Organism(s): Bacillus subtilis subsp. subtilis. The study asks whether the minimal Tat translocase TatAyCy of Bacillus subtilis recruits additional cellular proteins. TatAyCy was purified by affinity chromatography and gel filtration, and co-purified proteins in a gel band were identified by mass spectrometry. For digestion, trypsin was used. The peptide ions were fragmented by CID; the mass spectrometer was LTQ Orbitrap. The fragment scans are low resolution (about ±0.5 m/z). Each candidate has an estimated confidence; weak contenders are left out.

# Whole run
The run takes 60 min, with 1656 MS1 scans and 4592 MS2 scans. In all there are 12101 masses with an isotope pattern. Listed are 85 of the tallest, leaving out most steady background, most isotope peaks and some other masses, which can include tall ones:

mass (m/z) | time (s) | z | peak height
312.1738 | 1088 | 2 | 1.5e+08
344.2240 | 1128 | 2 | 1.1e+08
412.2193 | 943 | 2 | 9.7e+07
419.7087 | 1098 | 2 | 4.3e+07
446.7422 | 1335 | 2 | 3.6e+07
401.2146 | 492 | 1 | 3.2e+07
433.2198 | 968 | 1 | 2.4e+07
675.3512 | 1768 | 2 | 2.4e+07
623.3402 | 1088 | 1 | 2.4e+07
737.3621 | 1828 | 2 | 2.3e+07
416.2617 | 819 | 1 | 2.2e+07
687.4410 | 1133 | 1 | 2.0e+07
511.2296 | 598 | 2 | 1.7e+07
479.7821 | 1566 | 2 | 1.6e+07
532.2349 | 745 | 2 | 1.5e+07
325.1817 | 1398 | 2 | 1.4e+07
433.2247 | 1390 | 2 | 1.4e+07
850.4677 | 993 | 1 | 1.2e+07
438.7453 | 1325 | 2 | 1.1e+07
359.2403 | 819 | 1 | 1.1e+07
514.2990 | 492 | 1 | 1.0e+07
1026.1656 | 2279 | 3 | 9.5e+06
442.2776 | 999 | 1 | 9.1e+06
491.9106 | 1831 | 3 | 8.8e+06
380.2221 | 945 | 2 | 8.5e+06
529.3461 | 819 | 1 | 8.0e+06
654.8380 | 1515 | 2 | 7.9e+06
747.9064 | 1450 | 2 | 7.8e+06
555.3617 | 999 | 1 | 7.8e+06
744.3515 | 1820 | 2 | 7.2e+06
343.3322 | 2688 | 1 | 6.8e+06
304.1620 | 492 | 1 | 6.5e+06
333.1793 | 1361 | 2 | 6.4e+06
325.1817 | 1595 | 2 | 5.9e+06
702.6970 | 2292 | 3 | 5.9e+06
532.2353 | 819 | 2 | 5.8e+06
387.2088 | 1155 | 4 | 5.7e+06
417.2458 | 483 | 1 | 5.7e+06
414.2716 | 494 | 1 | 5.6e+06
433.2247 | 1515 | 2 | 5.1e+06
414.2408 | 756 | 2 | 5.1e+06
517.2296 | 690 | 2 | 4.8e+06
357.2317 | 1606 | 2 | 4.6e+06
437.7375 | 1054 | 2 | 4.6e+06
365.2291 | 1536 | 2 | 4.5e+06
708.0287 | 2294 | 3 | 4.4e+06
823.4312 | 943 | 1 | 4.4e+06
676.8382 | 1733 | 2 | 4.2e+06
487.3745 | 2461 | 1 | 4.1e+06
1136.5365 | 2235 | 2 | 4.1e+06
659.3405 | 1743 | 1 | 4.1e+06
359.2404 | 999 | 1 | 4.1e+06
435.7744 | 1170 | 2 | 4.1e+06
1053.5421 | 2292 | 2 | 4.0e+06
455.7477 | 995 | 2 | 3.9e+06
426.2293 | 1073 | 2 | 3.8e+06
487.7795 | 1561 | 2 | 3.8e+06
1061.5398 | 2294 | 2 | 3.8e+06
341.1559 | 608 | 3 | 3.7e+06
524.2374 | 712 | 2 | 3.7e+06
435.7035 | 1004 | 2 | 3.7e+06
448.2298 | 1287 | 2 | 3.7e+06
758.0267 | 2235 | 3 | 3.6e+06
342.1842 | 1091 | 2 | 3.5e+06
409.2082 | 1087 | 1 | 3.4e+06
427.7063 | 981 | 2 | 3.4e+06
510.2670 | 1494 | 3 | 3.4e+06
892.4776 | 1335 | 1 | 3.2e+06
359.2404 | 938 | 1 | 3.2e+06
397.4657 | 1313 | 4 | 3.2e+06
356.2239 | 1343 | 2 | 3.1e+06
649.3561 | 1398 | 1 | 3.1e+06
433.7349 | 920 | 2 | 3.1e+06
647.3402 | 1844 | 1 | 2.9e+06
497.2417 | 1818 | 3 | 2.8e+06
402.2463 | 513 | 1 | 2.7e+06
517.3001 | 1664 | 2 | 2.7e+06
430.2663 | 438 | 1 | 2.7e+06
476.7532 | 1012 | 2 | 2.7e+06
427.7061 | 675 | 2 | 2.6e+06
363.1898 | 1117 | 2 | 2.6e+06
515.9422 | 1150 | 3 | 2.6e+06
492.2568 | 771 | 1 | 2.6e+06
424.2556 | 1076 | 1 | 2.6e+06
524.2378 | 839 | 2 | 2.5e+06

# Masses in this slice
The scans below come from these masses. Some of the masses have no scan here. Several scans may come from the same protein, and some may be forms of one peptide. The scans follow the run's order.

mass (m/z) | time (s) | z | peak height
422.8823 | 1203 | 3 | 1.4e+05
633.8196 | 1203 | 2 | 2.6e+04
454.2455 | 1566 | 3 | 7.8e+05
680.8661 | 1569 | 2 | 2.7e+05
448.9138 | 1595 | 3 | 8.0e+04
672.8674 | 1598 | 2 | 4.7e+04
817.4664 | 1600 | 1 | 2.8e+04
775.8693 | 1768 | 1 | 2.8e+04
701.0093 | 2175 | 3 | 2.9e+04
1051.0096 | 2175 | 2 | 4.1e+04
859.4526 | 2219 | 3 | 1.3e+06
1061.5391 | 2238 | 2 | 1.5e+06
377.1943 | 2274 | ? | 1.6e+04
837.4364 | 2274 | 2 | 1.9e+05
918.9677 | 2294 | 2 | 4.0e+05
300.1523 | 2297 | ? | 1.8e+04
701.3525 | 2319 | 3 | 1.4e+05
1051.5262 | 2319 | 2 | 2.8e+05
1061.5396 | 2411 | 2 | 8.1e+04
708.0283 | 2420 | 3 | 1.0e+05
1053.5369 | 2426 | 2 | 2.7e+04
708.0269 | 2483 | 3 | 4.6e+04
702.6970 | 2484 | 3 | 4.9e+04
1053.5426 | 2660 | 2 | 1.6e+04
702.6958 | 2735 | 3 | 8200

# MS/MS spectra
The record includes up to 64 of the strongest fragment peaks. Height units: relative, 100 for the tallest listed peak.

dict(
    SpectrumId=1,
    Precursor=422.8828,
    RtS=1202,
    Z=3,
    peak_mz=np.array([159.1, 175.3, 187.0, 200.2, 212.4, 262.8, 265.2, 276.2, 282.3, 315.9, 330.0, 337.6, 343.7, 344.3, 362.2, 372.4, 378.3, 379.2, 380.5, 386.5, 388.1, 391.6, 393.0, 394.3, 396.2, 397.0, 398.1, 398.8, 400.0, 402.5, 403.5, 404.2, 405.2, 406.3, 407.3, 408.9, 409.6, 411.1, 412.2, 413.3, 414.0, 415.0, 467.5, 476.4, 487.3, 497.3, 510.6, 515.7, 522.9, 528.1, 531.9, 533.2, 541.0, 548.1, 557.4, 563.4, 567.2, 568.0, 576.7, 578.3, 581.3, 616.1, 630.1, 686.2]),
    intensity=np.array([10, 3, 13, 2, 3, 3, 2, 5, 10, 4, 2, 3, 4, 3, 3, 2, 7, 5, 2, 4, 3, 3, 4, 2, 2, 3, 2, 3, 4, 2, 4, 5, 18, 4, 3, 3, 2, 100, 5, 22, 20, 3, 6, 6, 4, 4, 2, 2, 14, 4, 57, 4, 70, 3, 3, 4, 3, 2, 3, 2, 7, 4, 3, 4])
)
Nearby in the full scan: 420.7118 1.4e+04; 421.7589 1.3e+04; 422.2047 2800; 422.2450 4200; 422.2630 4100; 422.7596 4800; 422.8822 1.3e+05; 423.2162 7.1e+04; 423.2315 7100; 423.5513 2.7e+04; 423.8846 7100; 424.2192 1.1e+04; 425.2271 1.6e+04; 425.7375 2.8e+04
Plausible peptides:
1. DAEKLEGTFTR	99%
Annotated peaks:
y2 276.2
y5 581.3
y9^2+ 541.0
b2 187.0
b5 557.4
y3-18 405.2
y5-18^2+ 282.3
y9-18^2+ 531.9
b8-18^2+ 414.0
a2 159.1

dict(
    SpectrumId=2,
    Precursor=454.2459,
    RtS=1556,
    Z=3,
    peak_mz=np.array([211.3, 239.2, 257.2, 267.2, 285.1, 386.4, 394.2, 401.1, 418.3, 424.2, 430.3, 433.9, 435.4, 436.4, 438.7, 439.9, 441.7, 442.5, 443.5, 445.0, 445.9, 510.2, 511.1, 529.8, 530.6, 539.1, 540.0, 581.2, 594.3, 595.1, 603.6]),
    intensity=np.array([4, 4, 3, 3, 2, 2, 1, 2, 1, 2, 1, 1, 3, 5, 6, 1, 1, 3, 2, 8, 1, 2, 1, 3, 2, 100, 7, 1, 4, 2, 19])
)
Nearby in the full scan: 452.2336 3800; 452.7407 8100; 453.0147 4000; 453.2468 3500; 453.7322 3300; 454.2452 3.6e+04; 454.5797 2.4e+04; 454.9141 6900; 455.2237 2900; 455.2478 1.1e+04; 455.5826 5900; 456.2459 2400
Plausible peptides:
1. (+42.01)-LEGTFTRLPER	85%
2. other	15%
Annotated peaks:
y9^2+ 539.1
y10^2+ 603.6
b2 285.1
b2-18 267.2
a2 257.2

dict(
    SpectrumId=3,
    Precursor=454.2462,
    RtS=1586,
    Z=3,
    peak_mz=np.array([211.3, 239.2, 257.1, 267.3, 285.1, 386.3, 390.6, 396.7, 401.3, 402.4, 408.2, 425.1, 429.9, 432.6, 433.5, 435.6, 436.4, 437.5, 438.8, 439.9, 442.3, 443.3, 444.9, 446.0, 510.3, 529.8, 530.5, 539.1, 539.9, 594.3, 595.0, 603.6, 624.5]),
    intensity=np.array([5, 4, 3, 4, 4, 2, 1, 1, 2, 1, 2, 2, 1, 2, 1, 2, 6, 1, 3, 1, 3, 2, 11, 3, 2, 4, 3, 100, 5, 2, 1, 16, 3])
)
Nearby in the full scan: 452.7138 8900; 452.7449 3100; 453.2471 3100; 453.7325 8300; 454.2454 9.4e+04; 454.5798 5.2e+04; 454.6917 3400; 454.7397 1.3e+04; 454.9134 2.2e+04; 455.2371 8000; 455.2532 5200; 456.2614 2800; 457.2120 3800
The same precursor as scan 2. Shared peaks include that scan's b2, y9^2+ and y10^2+.
Plausible peptides:
1. (+42.01)-LEGTFTRLPER	85%
2. other	15%
Annotated peaks:
y3 401.3
y9^2+ 539.1
y10^2+ 603.6
b2 285.1
b2-18 267.3

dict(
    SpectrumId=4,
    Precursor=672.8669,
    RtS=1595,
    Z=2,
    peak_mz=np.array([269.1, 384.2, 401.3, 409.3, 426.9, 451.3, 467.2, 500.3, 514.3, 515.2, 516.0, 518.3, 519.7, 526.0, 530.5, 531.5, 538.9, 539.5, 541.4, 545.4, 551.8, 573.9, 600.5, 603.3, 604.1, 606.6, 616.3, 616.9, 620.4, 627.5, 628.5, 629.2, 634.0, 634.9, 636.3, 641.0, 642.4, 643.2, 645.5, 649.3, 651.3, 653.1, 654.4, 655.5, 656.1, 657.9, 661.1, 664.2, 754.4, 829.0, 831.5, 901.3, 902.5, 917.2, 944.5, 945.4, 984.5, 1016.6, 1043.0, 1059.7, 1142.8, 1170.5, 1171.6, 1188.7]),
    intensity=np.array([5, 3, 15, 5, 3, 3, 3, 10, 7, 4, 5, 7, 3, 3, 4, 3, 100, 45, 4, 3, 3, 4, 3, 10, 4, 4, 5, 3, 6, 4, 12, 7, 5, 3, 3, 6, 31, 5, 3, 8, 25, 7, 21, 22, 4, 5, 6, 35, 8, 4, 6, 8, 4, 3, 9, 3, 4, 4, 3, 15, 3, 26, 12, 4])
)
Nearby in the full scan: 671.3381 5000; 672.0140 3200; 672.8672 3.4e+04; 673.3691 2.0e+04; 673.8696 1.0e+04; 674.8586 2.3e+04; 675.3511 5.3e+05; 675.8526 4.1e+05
Compared with scan 2, this peptide measures about 16.00 Da lighter. Shared peaks include that scan's y9^2+ and y10^2+. Shifted by that mass: that scan's b2 to 269.1.
Plausible peptides:
1. (+26.02)-LEGTFTRLPER	85%
2. other	15%
Annotated peaks:
y3 401.3
y4 514.3
y9^2+ 538.9
y10^2+ 603.3
b2 269.1
b7 831.5
b8 944.5
b10 1170.5
y3-17 384.2
y6-17 754.4
y10-17 1188.7
b4-18 409.3
parent-18^2+ 664.2
b8 M+1 945.4
b10 M+1 1171.6

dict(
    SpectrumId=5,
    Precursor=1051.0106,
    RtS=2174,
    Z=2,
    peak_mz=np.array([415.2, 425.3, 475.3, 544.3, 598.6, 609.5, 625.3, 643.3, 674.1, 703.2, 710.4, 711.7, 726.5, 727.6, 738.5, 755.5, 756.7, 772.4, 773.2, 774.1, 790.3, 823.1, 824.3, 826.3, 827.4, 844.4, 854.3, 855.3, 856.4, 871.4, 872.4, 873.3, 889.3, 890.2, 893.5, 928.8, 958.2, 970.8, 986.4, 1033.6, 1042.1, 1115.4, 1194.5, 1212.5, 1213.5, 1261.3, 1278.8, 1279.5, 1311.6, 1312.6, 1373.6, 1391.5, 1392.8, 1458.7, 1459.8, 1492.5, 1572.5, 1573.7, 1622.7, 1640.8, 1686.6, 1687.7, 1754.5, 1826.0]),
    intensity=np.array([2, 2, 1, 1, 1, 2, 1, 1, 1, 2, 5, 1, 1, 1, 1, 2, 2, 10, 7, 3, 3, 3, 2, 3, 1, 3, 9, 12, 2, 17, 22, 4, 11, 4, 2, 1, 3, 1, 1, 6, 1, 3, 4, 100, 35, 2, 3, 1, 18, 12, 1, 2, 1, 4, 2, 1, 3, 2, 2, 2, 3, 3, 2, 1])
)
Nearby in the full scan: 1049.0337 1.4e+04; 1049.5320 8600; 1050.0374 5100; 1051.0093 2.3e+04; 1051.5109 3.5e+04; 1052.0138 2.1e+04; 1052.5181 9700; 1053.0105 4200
Plausible peptides:
1. SVEVNNFVPEYLTFDAEK	99%
Annotated peaks:
y6 710.4
y10 1212.5
y11 1311.6
y12 1458.7
y14 1686.6
y15^2+ 893.5
b7 790.3
b8 889.3
b12 1391.5
y10-18 1194.5
b7-18 772.4
b8-18 871.4
b8-17 872.4
b14-17 1622.7
b8-17 M+1 873.3
b8 M+1 890.2
y10 M+1 1213.5
y11 M+1 1312.6
y12 M+1 1459.8
y14 M+1 1687.7

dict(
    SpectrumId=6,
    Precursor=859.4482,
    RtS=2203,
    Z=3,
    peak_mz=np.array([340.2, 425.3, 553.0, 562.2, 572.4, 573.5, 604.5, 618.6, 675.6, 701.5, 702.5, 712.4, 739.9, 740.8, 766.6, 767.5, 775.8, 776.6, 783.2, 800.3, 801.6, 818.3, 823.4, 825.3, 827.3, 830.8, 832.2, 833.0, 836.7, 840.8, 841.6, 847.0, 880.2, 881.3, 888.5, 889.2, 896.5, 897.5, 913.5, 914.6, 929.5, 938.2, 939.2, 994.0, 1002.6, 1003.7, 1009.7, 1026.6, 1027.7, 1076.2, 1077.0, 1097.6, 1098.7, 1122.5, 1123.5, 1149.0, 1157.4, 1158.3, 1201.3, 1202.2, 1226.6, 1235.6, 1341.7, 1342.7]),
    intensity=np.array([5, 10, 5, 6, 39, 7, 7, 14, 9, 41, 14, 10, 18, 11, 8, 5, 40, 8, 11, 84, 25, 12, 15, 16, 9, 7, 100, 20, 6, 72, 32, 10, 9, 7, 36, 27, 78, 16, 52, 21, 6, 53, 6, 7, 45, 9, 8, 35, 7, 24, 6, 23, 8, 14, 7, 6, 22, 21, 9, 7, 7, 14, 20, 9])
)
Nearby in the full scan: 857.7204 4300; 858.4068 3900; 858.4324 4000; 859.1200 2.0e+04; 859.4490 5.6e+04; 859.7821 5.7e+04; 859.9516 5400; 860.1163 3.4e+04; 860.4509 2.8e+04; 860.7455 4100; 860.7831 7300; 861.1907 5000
Plausible peptides:
1. LPERSELAPEINEALIVEFYSR isolated at M+1	75%
2. LPERSELAPEIN(+0.98)EALIVEFYSR	15%
The 1 Da shift has two readings: isotope or deamidation.
Annotated peaks for the leading candidate:
y3 425.3
y4 572.4
y5 701.5
y6 800.3
y7 913.5
y8 1026.6
y9 1097.6
y10 1226.6
y14^2+ 840.8
b3 340.2
b6 712.4
b7 825.3
b8 896.5
b10 1122.5
b10^2+ 562.2
b11 1235.6
b11^2+ 618.6
b12^2+ 675.6
b13^2+ 739.9
b14^2+ 775.8
b15^2+ 832.2
b16^2+ 888.5
b17^2+ 938.2
b18^2+ 1002.6
b19^2+ 1076.2
b20^2+ 1157.4
b21^2+ 1201.3
b14-18^2+ 766.6
y4 M+1 573.5
y5 M+1 702.5
b8 M+1 897.5
y7 M+1 914.6
y8 M+1 1027.7
y9 M+1 1098.7
b10 M+1 1123.5

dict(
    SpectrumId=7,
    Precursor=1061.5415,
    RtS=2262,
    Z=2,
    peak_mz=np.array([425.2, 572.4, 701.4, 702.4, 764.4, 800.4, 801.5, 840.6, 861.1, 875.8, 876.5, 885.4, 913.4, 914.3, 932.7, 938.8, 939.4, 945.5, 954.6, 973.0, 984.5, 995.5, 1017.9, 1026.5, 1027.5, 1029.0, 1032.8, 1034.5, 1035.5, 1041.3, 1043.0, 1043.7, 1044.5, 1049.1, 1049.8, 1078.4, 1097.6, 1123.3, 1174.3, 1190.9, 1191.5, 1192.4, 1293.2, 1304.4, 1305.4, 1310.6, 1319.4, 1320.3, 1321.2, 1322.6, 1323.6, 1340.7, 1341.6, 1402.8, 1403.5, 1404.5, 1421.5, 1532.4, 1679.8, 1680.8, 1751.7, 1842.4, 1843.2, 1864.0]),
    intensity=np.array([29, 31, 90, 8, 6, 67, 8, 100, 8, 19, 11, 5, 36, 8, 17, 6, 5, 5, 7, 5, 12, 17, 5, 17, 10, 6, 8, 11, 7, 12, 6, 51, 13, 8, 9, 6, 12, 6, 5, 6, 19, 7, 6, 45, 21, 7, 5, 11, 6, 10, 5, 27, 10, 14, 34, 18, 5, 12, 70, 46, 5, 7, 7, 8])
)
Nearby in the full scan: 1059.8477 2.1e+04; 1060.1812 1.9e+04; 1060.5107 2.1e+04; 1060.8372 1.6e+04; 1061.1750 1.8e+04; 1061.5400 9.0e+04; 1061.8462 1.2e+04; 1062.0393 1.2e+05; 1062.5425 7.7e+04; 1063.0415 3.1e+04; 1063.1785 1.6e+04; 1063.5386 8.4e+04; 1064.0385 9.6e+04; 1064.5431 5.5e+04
Plausible peptides:
1. (+42.01)-SELAPEINEALIVEFYSR	50%
2. other	50%
Annotated peaks:
y4 572.4
y5 701.4
y6 800.4
y7 913.4
y8 1026.5
y9 1097.6
y11 1340.7
y14 1679.8
y14^2+ 840.6
y15^2+ 875.8
y16 1864.0
y16^2+ 932.7
b7-18 764.4
b10-18 1078.4
b11-18 1191.5
y3 or b4-18 425.2
b12 or y11-18 1322.6
y5 M+1 702.4
y6 M+1 801.5
y7 M+1 914.3
y8 M+1 1027.5
b11-18 M+1 1192.4
y11 M+1 1341.6
y14 M+1 1680.8

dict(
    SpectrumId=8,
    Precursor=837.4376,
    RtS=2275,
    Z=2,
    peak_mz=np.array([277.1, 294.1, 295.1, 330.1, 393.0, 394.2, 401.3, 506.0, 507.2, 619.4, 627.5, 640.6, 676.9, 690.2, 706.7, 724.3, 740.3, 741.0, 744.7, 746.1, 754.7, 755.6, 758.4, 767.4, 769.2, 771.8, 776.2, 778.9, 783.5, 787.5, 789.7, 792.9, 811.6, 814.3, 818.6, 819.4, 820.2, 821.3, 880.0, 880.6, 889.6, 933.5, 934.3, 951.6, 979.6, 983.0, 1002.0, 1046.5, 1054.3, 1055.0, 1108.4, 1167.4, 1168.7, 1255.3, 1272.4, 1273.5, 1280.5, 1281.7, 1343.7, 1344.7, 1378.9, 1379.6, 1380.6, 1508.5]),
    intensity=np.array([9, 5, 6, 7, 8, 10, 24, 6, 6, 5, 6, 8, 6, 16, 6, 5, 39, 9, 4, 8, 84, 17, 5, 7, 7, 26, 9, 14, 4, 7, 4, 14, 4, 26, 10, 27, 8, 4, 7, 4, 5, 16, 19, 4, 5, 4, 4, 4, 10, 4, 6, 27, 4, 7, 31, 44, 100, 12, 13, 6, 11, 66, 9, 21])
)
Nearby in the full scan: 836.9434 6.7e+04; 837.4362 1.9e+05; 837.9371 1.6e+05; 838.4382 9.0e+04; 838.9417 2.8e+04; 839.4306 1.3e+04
Plausible peptides:
1. SELAPEINEALIVEF	99%
Annotated peaks:
y2 295.1
y3 394.2
y4 507.2
y7 820.2
y8 934.3
y11 1273.5
b3 330.1
b7 740.3
b10 1054.3
b11 1167.4
b12 1280.5
b13 1379.6
y2-18 277.1
y7 M+1 821.3
b12 M+1 1281.7
b13 M+1 1380.6

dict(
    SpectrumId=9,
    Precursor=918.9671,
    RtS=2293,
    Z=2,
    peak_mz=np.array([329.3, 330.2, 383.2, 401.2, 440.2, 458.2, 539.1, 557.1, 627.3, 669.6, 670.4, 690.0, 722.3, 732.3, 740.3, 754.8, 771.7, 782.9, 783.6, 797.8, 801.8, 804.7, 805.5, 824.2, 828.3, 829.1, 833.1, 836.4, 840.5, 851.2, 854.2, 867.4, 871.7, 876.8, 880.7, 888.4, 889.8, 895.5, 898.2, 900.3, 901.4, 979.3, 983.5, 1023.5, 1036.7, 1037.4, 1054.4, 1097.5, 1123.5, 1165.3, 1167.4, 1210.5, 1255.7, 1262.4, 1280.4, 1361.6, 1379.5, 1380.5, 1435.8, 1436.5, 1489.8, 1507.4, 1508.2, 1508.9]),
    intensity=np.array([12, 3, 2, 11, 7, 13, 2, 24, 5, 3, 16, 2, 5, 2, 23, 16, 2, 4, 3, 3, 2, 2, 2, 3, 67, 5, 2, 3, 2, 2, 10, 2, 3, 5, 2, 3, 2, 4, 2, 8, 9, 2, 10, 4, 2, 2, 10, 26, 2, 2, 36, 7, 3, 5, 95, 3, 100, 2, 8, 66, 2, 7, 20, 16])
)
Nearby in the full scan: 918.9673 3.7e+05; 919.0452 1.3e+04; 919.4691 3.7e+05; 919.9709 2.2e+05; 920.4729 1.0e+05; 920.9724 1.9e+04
Compared with scan 8, this peptide measures about 163.06 Da heavier. The peaks in common include scan 8's b7, b10, b11, b12 and b13. Moved by the same mass: scan 8's y2 to 458.2 (y3 here), y3 to 557.1 (y4 here), y4 to 670.4 (y5 here), y8 to 1097.5 (y9 here), y11 to 1436.5 (y12 here).
Plausible peptides:
1. SELAPEINEALIVEFY	99%
Annotated peaks:
y3 458.2
y4 557.1
y5 670.4
y9 1097.5
y10 1210.5
y12 1436.5
b4 401.2
b6 627.3
b7 740.3
b10 1054.4
b11 1167.4
b12 1280.4
b13 1379.5
b14 1508.9
y3-18 440.2
b4-18 383.2
b7-18 722.3
b10-17 1037.4
b12-18 1262.4
b13-18 1361.6
b8 or y7 854.2
y8 or b9 983.5
b13 M+1 1380.5

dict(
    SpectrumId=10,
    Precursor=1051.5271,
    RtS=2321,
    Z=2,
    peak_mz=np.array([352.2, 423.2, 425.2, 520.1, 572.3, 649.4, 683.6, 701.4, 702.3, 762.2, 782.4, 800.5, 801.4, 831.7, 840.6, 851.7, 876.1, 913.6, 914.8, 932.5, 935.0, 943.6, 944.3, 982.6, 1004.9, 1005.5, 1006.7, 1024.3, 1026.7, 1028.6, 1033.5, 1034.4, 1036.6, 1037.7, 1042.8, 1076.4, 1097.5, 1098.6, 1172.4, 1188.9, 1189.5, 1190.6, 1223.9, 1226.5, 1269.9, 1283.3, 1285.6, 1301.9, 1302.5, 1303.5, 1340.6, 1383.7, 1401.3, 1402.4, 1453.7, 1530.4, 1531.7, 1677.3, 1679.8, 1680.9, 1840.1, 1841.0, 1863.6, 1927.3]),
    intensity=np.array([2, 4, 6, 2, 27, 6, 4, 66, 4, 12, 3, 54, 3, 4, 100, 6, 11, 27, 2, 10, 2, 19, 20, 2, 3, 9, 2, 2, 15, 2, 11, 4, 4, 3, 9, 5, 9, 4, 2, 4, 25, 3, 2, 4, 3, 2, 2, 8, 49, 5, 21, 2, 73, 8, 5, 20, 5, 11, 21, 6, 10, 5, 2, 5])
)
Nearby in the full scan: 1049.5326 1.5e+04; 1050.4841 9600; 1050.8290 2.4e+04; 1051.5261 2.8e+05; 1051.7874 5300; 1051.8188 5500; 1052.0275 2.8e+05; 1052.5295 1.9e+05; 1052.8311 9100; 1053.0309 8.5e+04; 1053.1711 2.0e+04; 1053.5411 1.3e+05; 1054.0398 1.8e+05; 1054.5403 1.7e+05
Plausible peptides:
1. SELAPEINEALIVEFYSR, carrying a sodium ion in place of a proton (+21.982 Da) at an undetermined site	90%
Annotated peaks:
y3 425.2
y4 572.3
y5 701.4
y6 800.5
y7 913.6
y8 1026.7
y9 1097.5
y10 1226.5
y11 1340.6
y12 1453.7
y14 1679.8
y14^2+ 840.6
y16^2+ 932.5
b3 352.2
b4 423.2
b5 520.1
b6 649.4
b7 762.2
b9 1005.5
b10 1076.4
b11 1189.5
b12 1302.5
b13 1401.3
y6-18 782.4
b11-17 1172.4
b12-17 1285.6
b13-18 1383.7
y15^2+ or b8 876.1
y5 M+1 702.3
y6 M+1 801.4
y9 M+1 1098.6
b11 M+1 1190.6
b12 M+1 1303.5
b13 M+1 1402.4
y14 M+1 1680.9

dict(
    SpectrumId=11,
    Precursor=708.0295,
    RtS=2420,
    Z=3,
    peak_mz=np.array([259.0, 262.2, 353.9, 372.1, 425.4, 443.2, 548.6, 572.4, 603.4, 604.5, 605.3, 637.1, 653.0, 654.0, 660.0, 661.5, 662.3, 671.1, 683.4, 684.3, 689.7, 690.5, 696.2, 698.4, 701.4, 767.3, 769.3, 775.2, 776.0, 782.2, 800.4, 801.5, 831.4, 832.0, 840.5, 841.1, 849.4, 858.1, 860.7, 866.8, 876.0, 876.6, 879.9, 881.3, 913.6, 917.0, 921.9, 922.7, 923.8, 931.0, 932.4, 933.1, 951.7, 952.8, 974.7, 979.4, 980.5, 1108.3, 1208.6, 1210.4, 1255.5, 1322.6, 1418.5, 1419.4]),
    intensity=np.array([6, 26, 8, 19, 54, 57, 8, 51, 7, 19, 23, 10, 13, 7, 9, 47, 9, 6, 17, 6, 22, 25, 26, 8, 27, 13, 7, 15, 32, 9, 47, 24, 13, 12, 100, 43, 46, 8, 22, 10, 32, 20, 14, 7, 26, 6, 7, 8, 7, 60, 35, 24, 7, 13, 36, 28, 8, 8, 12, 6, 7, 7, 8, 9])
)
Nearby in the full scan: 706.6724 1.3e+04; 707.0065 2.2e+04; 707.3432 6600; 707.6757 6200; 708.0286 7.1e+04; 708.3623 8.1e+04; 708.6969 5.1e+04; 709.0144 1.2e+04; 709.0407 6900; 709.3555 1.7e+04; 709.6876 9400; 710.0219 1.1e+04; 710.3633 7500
Relative to scan 10, this peptide measures about 20.03 Da heavier. Recurring here: scan 10's y3, y4, y5, y6, y7, y14^2+ and y16^2+. Shifted by that mass: that scan's b3 to 372.1, b4 to 443.2.
Plausible peptides:
1. (+42.01)-SELAPEINEALIVEFYSR	85%
2. other	15%
Annotated peaks:
y2 262.2
y3 425.4
y4 572.4
y5 701.4
y6 800.4
y7 913.6
y11^2+ 671.1
y14^2+ 840.5
y15^2+ 876.0
y16^2+ 932.4
b2 259.0
b3 372.1
b4 443.2
b14^2+ 776.0
b15^2+ 849.4
b16^2+ 931.0
b17^2+ 974.7
y5-18 683.4
b12-18^2+ 653.0
y6 M+1 801.5

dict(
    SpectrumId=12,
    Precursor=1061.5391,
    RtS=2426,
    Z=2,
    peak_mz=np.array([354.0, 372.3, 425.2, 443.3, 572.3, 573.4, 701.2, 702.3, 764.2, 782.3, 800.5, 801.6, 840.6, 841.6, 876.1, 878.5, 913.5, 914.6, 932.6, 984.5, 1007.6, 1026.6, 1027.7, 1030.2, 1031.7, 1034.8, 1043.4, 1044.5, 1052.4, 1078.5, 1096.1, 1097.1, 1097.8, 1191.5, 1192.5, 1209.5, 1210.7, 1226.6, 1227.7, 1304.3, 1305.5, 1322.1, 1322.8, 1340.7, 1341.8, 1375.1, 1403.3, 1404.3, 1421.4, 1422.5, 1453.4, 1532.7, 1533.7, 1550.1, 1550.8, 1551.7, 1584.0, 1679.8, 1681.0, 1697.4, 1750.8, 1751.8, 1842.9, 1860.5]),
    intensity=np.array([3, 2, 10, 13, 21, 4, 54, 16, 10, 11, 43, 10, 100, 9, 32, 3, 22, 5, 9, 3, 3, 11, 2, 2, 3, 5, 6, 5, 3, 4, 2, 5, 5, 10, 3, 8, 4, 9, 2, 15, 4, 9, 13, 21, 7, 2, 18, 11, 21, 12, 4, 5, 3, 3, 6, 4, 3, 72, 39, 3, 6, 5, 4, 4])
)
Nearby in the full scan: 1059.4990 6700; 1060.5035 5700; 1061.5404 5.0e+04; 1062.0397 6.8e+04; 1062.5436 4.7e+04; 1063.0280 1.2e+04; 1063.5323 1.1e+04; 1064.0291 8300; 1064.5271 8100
Same neutral mass as scan 11, at another charge and at about the same time. Shared peaks include that scan's b4, y4, y5, y6, y7, y14^2+, y15^2+ and y16^2+.
Plausible peptides:
1. (+42.01)-SELAPEINEALIVEFYSR	70%
2. other	30%
Annotated peaks:
y4 572.3
y5 701.2
y6 800.5
y7 913.5
y8 1026.6
y10 1226.6
y11 1340.7
y14 1679.8
y14^2+ 840.6
y15 1750.8
y15^2+ 876.1
y16^2+ 932.6
b3 372.3
b4 443.3
b7 782.3
b11 1209.5
b12 1322.8
b14 1550.8
b3-18 354.0
b7-18 764.2
b8-18 878.5
b9-18 1007.6
b10-18 1078.5
b11-18 1191.5
b14-18 1532.7
b16-18 1842.9
y3 or b4-18 425.2
y4 M+1 573.4
y5 M+1 702.3
y6 M+1 801.6
y7 M+1 914.6
y8 M+1 1027.7
b11 M+1 1210.7
y10 M+1 1227.7
y11 M+1 1341.8
b14 M+1 1551.7
y14 M+1 1681.0
y15 M+1 1751.8

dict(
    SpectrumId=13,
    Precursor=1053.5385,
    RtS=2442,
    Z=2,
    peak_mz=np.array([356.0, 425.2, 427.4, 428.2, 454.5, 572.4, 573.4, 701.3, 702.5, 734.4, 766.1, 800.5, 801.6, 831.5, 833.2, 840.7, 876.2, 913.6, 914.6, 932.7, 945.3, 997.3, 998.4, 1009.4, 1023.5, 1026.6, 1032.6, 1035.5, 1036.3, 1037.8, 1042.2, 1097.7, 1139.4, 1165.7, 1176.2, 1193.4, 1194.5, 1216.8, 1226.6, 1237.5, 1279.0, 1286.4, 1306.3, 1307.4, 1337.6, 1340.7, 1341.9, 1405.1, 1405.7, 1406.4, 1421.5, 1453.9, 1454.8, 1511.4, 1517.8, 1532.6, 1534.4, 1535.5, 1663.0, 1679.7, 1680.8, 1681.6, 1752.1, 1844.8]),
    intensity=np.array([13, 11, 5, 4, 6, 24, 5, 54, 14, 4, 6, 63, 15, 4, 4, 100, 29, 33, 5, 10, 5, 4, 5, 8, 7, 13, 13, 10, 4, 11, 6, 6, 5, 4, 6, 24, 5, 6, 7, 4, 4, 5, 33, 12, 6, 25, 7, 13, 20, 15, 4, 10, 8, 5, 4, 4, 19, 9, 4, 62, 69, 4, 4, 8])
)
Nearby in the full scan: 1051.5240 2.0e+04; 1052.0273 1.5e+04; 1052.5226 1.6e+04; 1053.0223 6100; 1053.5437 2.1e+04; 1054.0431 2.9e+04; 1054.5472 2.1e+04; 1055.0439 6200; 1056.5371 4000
Relative to scan 10, this peptide measures about 4.02 Da heavier. Shared peaks include that scan's y8, y9, y10, y11, y12, y14, y14^2+ and y16^2+. Moved by the same mass: that scan's b3 to 356.0, b4 to 427.4, b9 to 1009.4, b11 to 1193.4, b13 to 1405.7.
Plausible peptides:
1. (+26.02)-SELAPEINEALIVEFYSR	85%
2. other	15%
Annotated peaks:
y3 425.2
y4 572.4
y5 701.3
y6 800.5
y7 913.6
y8 1026.6
y9 1097.7
y10 1226.6
y11 1340.7
y12 1453.9
y14 1679.7
y14^2+ 840.7
y15^2+ 876.2
y16^2+ 932.7
y17^2+ 997.3
b3 356.0
b4 427.4
b9 1009.4
b11 1193.4
b13 1405.7
b16 1844.8
y14-18^2+ 831.5
b14-17 1517.8
a11 1165.7
y4 M+1 573.4
y5 M+1 702.5
y6 M+1 801.6
y7 M+1 914.6
b11 M+1 1194.5
y11 M+1 1341.9
y12 M+1 1454.8
y14 M+1 1680.8

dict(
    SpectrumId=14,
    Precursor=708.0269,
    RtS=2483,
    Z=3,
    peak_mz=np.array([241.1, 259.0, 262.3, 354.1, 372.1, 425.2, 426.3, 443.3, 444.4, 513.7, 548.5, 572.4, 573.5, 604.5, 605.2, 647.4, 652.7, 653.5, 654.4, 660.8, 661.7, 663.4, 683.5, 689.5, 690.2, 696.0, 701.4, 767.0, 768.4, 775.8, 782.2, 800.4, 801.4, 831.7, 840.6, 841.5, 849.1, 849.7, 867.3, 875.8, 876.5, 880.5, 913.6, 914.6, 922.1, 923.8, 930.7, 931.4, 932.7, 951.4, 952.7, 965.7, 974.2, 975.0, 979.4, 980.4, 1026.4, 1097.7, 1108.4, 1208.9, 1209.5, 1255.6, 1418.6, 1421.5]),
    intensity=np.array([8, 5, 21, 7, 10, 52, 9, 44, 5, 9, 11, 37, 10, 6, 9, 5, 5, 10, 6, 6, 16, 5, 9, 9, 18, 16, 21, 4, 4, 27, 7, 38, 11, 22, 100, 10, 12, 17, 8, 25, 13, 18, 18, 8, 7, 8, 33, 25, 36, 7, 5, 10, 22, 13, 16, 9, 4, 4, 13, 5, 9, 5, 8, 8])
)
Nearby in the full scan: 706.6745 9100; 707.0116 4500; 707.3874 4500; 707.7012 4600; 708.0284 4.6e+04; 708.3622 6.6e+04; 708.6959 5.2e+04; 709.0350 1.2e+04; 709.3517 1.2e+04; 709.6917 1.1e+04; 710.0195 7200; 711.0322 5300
Same precursor as scan 11. Shared peaks include that scan's y3, y4, y5, y6, y7, y14^2+, y15^2+ and y16^2+.
Plausible peptides:
1. (+42.01)-SELAPEINEALIVEFYSR	75%
2. other	25%
Annotated peaks:
y2 262.3
y3 425.2
y4 572.4
y5 701.4
y6 800.4
y7 913.6
y8 1026.4
y9 1097.7
y14^2+ 840.6
y15^2+ 875.8
y16^2+ 932.7
b2 259.0
b3 372.1
b4 443.3
b11 1209.5
b14^2+ 775.8
b15^2+ 849.7
b16^2+ 930.7
y14-18^2+ 831.7
b2-18 241.1
b3-18 354.1
b14-18^2+ 767.0
b16-18^2+ 922.1
b17-18^2+ 965.7
b9^2+ or y8^2+ 513.7
b12^2+ or y11-18^2+ 661.7
y3 M+1 426.3
b4 M+1 444.4
y4 M+1 573.5
y6 M+1 801.4
y7 M+1 914.6

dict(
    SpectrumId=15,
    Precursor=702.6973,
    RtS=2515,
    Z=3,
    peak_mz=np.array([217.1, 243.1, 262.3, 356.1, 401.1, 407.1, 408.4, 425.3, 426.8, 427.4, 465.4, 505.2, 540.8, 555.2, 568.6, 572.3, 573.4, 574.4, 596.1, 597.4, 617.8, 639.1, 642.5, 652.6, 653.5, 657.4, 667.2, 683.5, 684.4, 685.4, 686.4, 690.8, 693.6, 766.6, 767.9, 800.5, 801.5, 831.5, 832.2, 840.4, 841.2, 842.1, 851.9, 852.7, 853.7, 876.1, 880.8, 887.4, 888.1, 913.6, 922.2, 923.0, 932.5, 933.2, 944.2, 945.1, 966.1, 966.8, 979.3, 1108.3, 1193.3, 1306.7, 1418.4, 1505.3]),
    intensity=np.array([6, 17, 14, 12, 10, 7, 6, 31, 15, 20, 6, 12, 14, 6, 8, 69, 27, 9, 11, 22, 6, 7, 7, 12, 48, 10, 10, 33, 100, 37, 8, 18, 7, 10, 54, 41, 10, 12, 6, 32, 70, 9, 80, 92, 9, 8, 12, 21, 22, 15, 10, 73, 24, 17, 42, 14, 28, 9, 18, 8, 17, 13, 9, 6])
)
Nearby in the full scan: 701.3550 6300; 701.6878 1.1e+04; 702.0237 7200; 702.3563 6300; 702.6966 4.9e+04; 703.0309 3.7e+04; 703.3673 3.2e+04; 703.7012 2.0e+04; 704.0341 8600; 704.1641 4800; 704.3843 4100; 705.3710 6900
Same neutral mass as scan 13, in a different charge state. Recurring here: that scan's b4, y3, y4, y6, y7, y14^2+, y15^2+ and y16^2+.
Plausible peptides:
1. (+26.02)-SELAPEINEALIVEFYSR	85%
2. other	15%
Annotated peaks:
y2 262.3
y3 425.3
y4 572.3
y6 800.5
y6^2+ 401.1
y7 913.6
y14^2+ 840.4
y15^2+ 876.1
y16^2+ 932.5
b2 243.1
b4 427.4
b6 653.5
b7 766.6
b9^2+ 505.2
b11^2+ 597.4
b12 1306.7
b14^2+ 767.9
b16^2+ 923.0
b17^2+ 966.8
y5-17 684.4
y4 M+1 573.4
y5-17 M+1 685.4
y6 M+1 801.5

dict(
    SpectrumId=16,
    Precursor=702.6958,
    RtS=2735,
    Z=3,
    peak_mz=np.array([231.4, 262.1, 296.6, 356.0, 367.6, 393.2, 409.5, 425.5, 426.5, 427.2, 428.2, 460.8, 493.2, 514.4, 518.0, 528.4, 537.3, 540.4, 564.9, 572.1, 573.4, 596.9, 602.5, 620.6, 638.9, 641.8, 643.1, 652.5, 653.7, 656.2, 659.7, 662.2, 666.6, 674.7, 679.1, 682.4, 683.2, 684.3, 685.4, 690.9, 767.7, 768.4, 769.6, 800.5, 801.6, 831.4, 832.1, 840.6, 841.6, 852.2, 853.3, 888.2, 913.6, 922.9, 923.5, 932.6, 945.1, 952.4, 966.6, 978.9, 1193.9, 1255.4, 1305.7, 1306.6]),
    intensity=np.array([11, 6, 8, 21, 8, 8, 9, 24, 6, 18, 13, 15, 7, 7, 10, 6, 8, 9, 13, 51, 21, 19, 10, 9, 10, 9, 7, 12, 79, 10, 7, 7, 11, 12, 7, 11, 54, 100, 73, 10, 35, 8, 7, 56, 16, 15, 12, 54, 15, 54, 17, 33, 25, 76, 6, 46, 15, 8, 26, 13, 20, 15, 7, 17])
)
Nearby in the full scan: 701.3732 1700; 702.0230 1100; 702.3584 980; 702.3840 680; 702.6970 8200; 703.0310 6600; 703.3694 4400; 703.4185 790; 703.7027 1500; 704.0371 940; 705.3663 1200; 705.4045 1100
Same neutral mass as scan 13, at another charge, but 5 min later. The peaks in common include scan 13's b4, b11, y3, y4, y6, y7, y14^2+ and y16^2+.
Plausible peptides:
1. (+26.02)-SELAPEINEALIVEFYSR	90%
Annotated peaks:
y2 262.1
y3 425.5
y4 572.1
y6 800.5
y7 913.6
y14^2+ 840.6
y16^2+ 932.6
b4 427.2
b11 1193.9
b12 1306.6
b12^2+ 653.7
b14^2+ 767.7
b16^2+ 922.9
b17^2+ 966.6
y5-17 684.3
y3 M+1 426.5
y6 M+1 801.6

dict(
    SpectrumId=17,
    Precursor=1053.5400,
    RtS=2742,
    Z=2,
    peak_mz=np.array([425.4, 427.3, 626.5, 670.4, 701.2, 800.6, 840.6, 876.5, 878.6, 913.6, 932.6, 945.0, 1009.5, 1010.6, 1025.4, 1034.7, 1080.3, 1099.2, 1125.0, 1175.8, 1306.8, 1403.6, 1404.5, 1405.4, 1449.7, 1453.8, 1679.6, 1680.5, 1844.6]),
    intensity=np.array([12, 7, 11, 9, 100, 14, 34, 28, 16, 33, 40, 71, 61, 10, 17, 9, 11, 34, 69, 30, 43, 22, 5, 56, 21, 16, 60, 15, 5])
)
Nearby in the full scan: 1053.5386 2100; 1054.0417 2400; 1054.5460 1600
Same neutral mass as scan 16, in a different charge state and at about the same time. The peaks in common include scan 16's b4, b12, y3, y6, y7, y14^2+ and y16^2+.
Plausible peptides:
1. (+26.02)-SELAPEINEALIVEFYSR	85%
2. other	15%
Annotated peaks:
y3 425.4
y5 701.2
y6 800.6
y7 913.6
y12 1453.8
y14 1679.6
y14^2+ 840.6
y16^2+ 932.6
b4 427.3
b9 1009.5
b12 1306.8
b16 1844.6
b11-18 1175.8
b9 M+1 1010.6
y14 M+1 1680.5

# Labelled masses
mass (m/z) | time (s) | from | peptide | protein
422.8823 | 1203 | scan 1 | DAEKLEGTFTR | rpsD
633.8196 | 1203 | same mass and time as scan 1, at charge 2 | DAEKLEGTFTR | rpsD
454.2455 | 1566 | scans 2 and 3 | (+42.01)-LEGTFTRLPER | rpsD
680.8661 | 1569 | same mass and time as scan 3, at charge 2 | (+42.01)-LEGTFTRLPER | rpsD
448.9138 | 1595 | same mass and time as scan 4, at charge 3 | (+26.02)-LEGTFTRLPER | rpsD
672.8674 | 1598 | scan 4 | (+26.02)-LEGTFTRLPER | rpsD
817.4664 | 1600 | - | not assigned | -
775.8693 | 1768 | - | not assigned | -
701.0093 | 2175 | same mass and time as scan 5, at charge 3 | SVEVNNFVPEYLTFDAEK | rpsD
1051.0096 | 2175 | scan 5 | SVEVNNFVPEYLTFDAEK | rpsD
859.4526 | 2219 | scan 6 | LPERSELAPEINEALIVEFYSR isolated at M+1 (uncertain) | rpsD
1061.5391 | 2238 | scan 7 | (+42.01)-SELAPEINEALIVEFYSR (only a guess) | rpsD, if the peptide is right
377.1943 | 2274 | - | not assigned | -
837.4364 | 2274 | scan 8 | SELAPEINEALIVEF | rpsD
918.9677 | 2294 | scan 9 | SELAPEINEALIVEFY | rpsD
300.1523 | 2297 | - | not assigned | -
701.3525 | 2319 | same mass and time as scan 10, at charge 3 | SELAPEINEALIVEFYSR with a sodium ion in place of a proton (+21.982 Da) (unlocalised) | rpsD
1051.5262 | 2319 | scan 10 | SELAPEINEALIVEFYSR, carrying a sodium ion in place of a proton (+21.982 Da) at an undetermined site | rpsD
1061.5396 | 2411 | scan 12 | (+42.01)-SELAPEINEALIVEFYSR (uncertain) | rpsD, if the peptide is right
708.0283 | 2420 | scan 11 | (+42.01)-SELAPEINEALIVEFYSR | rpsD
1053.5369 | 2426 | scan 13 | (+26.02)-SELAPEINEALIVEFYSR | rpsD
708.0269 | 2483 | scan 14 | (+42.01)-SELAPEINEALIVEFYSR (uncertain) | rpsD, if the peptide is right
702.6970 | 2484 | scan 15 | (+26.02)-SELAPEINEALIVEFYSR | rpsD
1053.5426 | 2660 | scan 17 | (+26.02)-SELAPEINEALIVEFYSR | rpsD
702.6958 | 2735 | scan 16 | (+26.02)-SELAPEINEALIVEFYSR | rpsD

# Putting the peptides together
- Scans 1, 2, 3, 4, 5, 6, 8, 9, 10, 11, 13, 15, 16 and 17: 7 peptides of Small ribosomal subunit protein uS4 (rpsD, P21466). These scans cover residues 154-200 of its 200 residues. Scans 7, 12 and 14 may belong here too.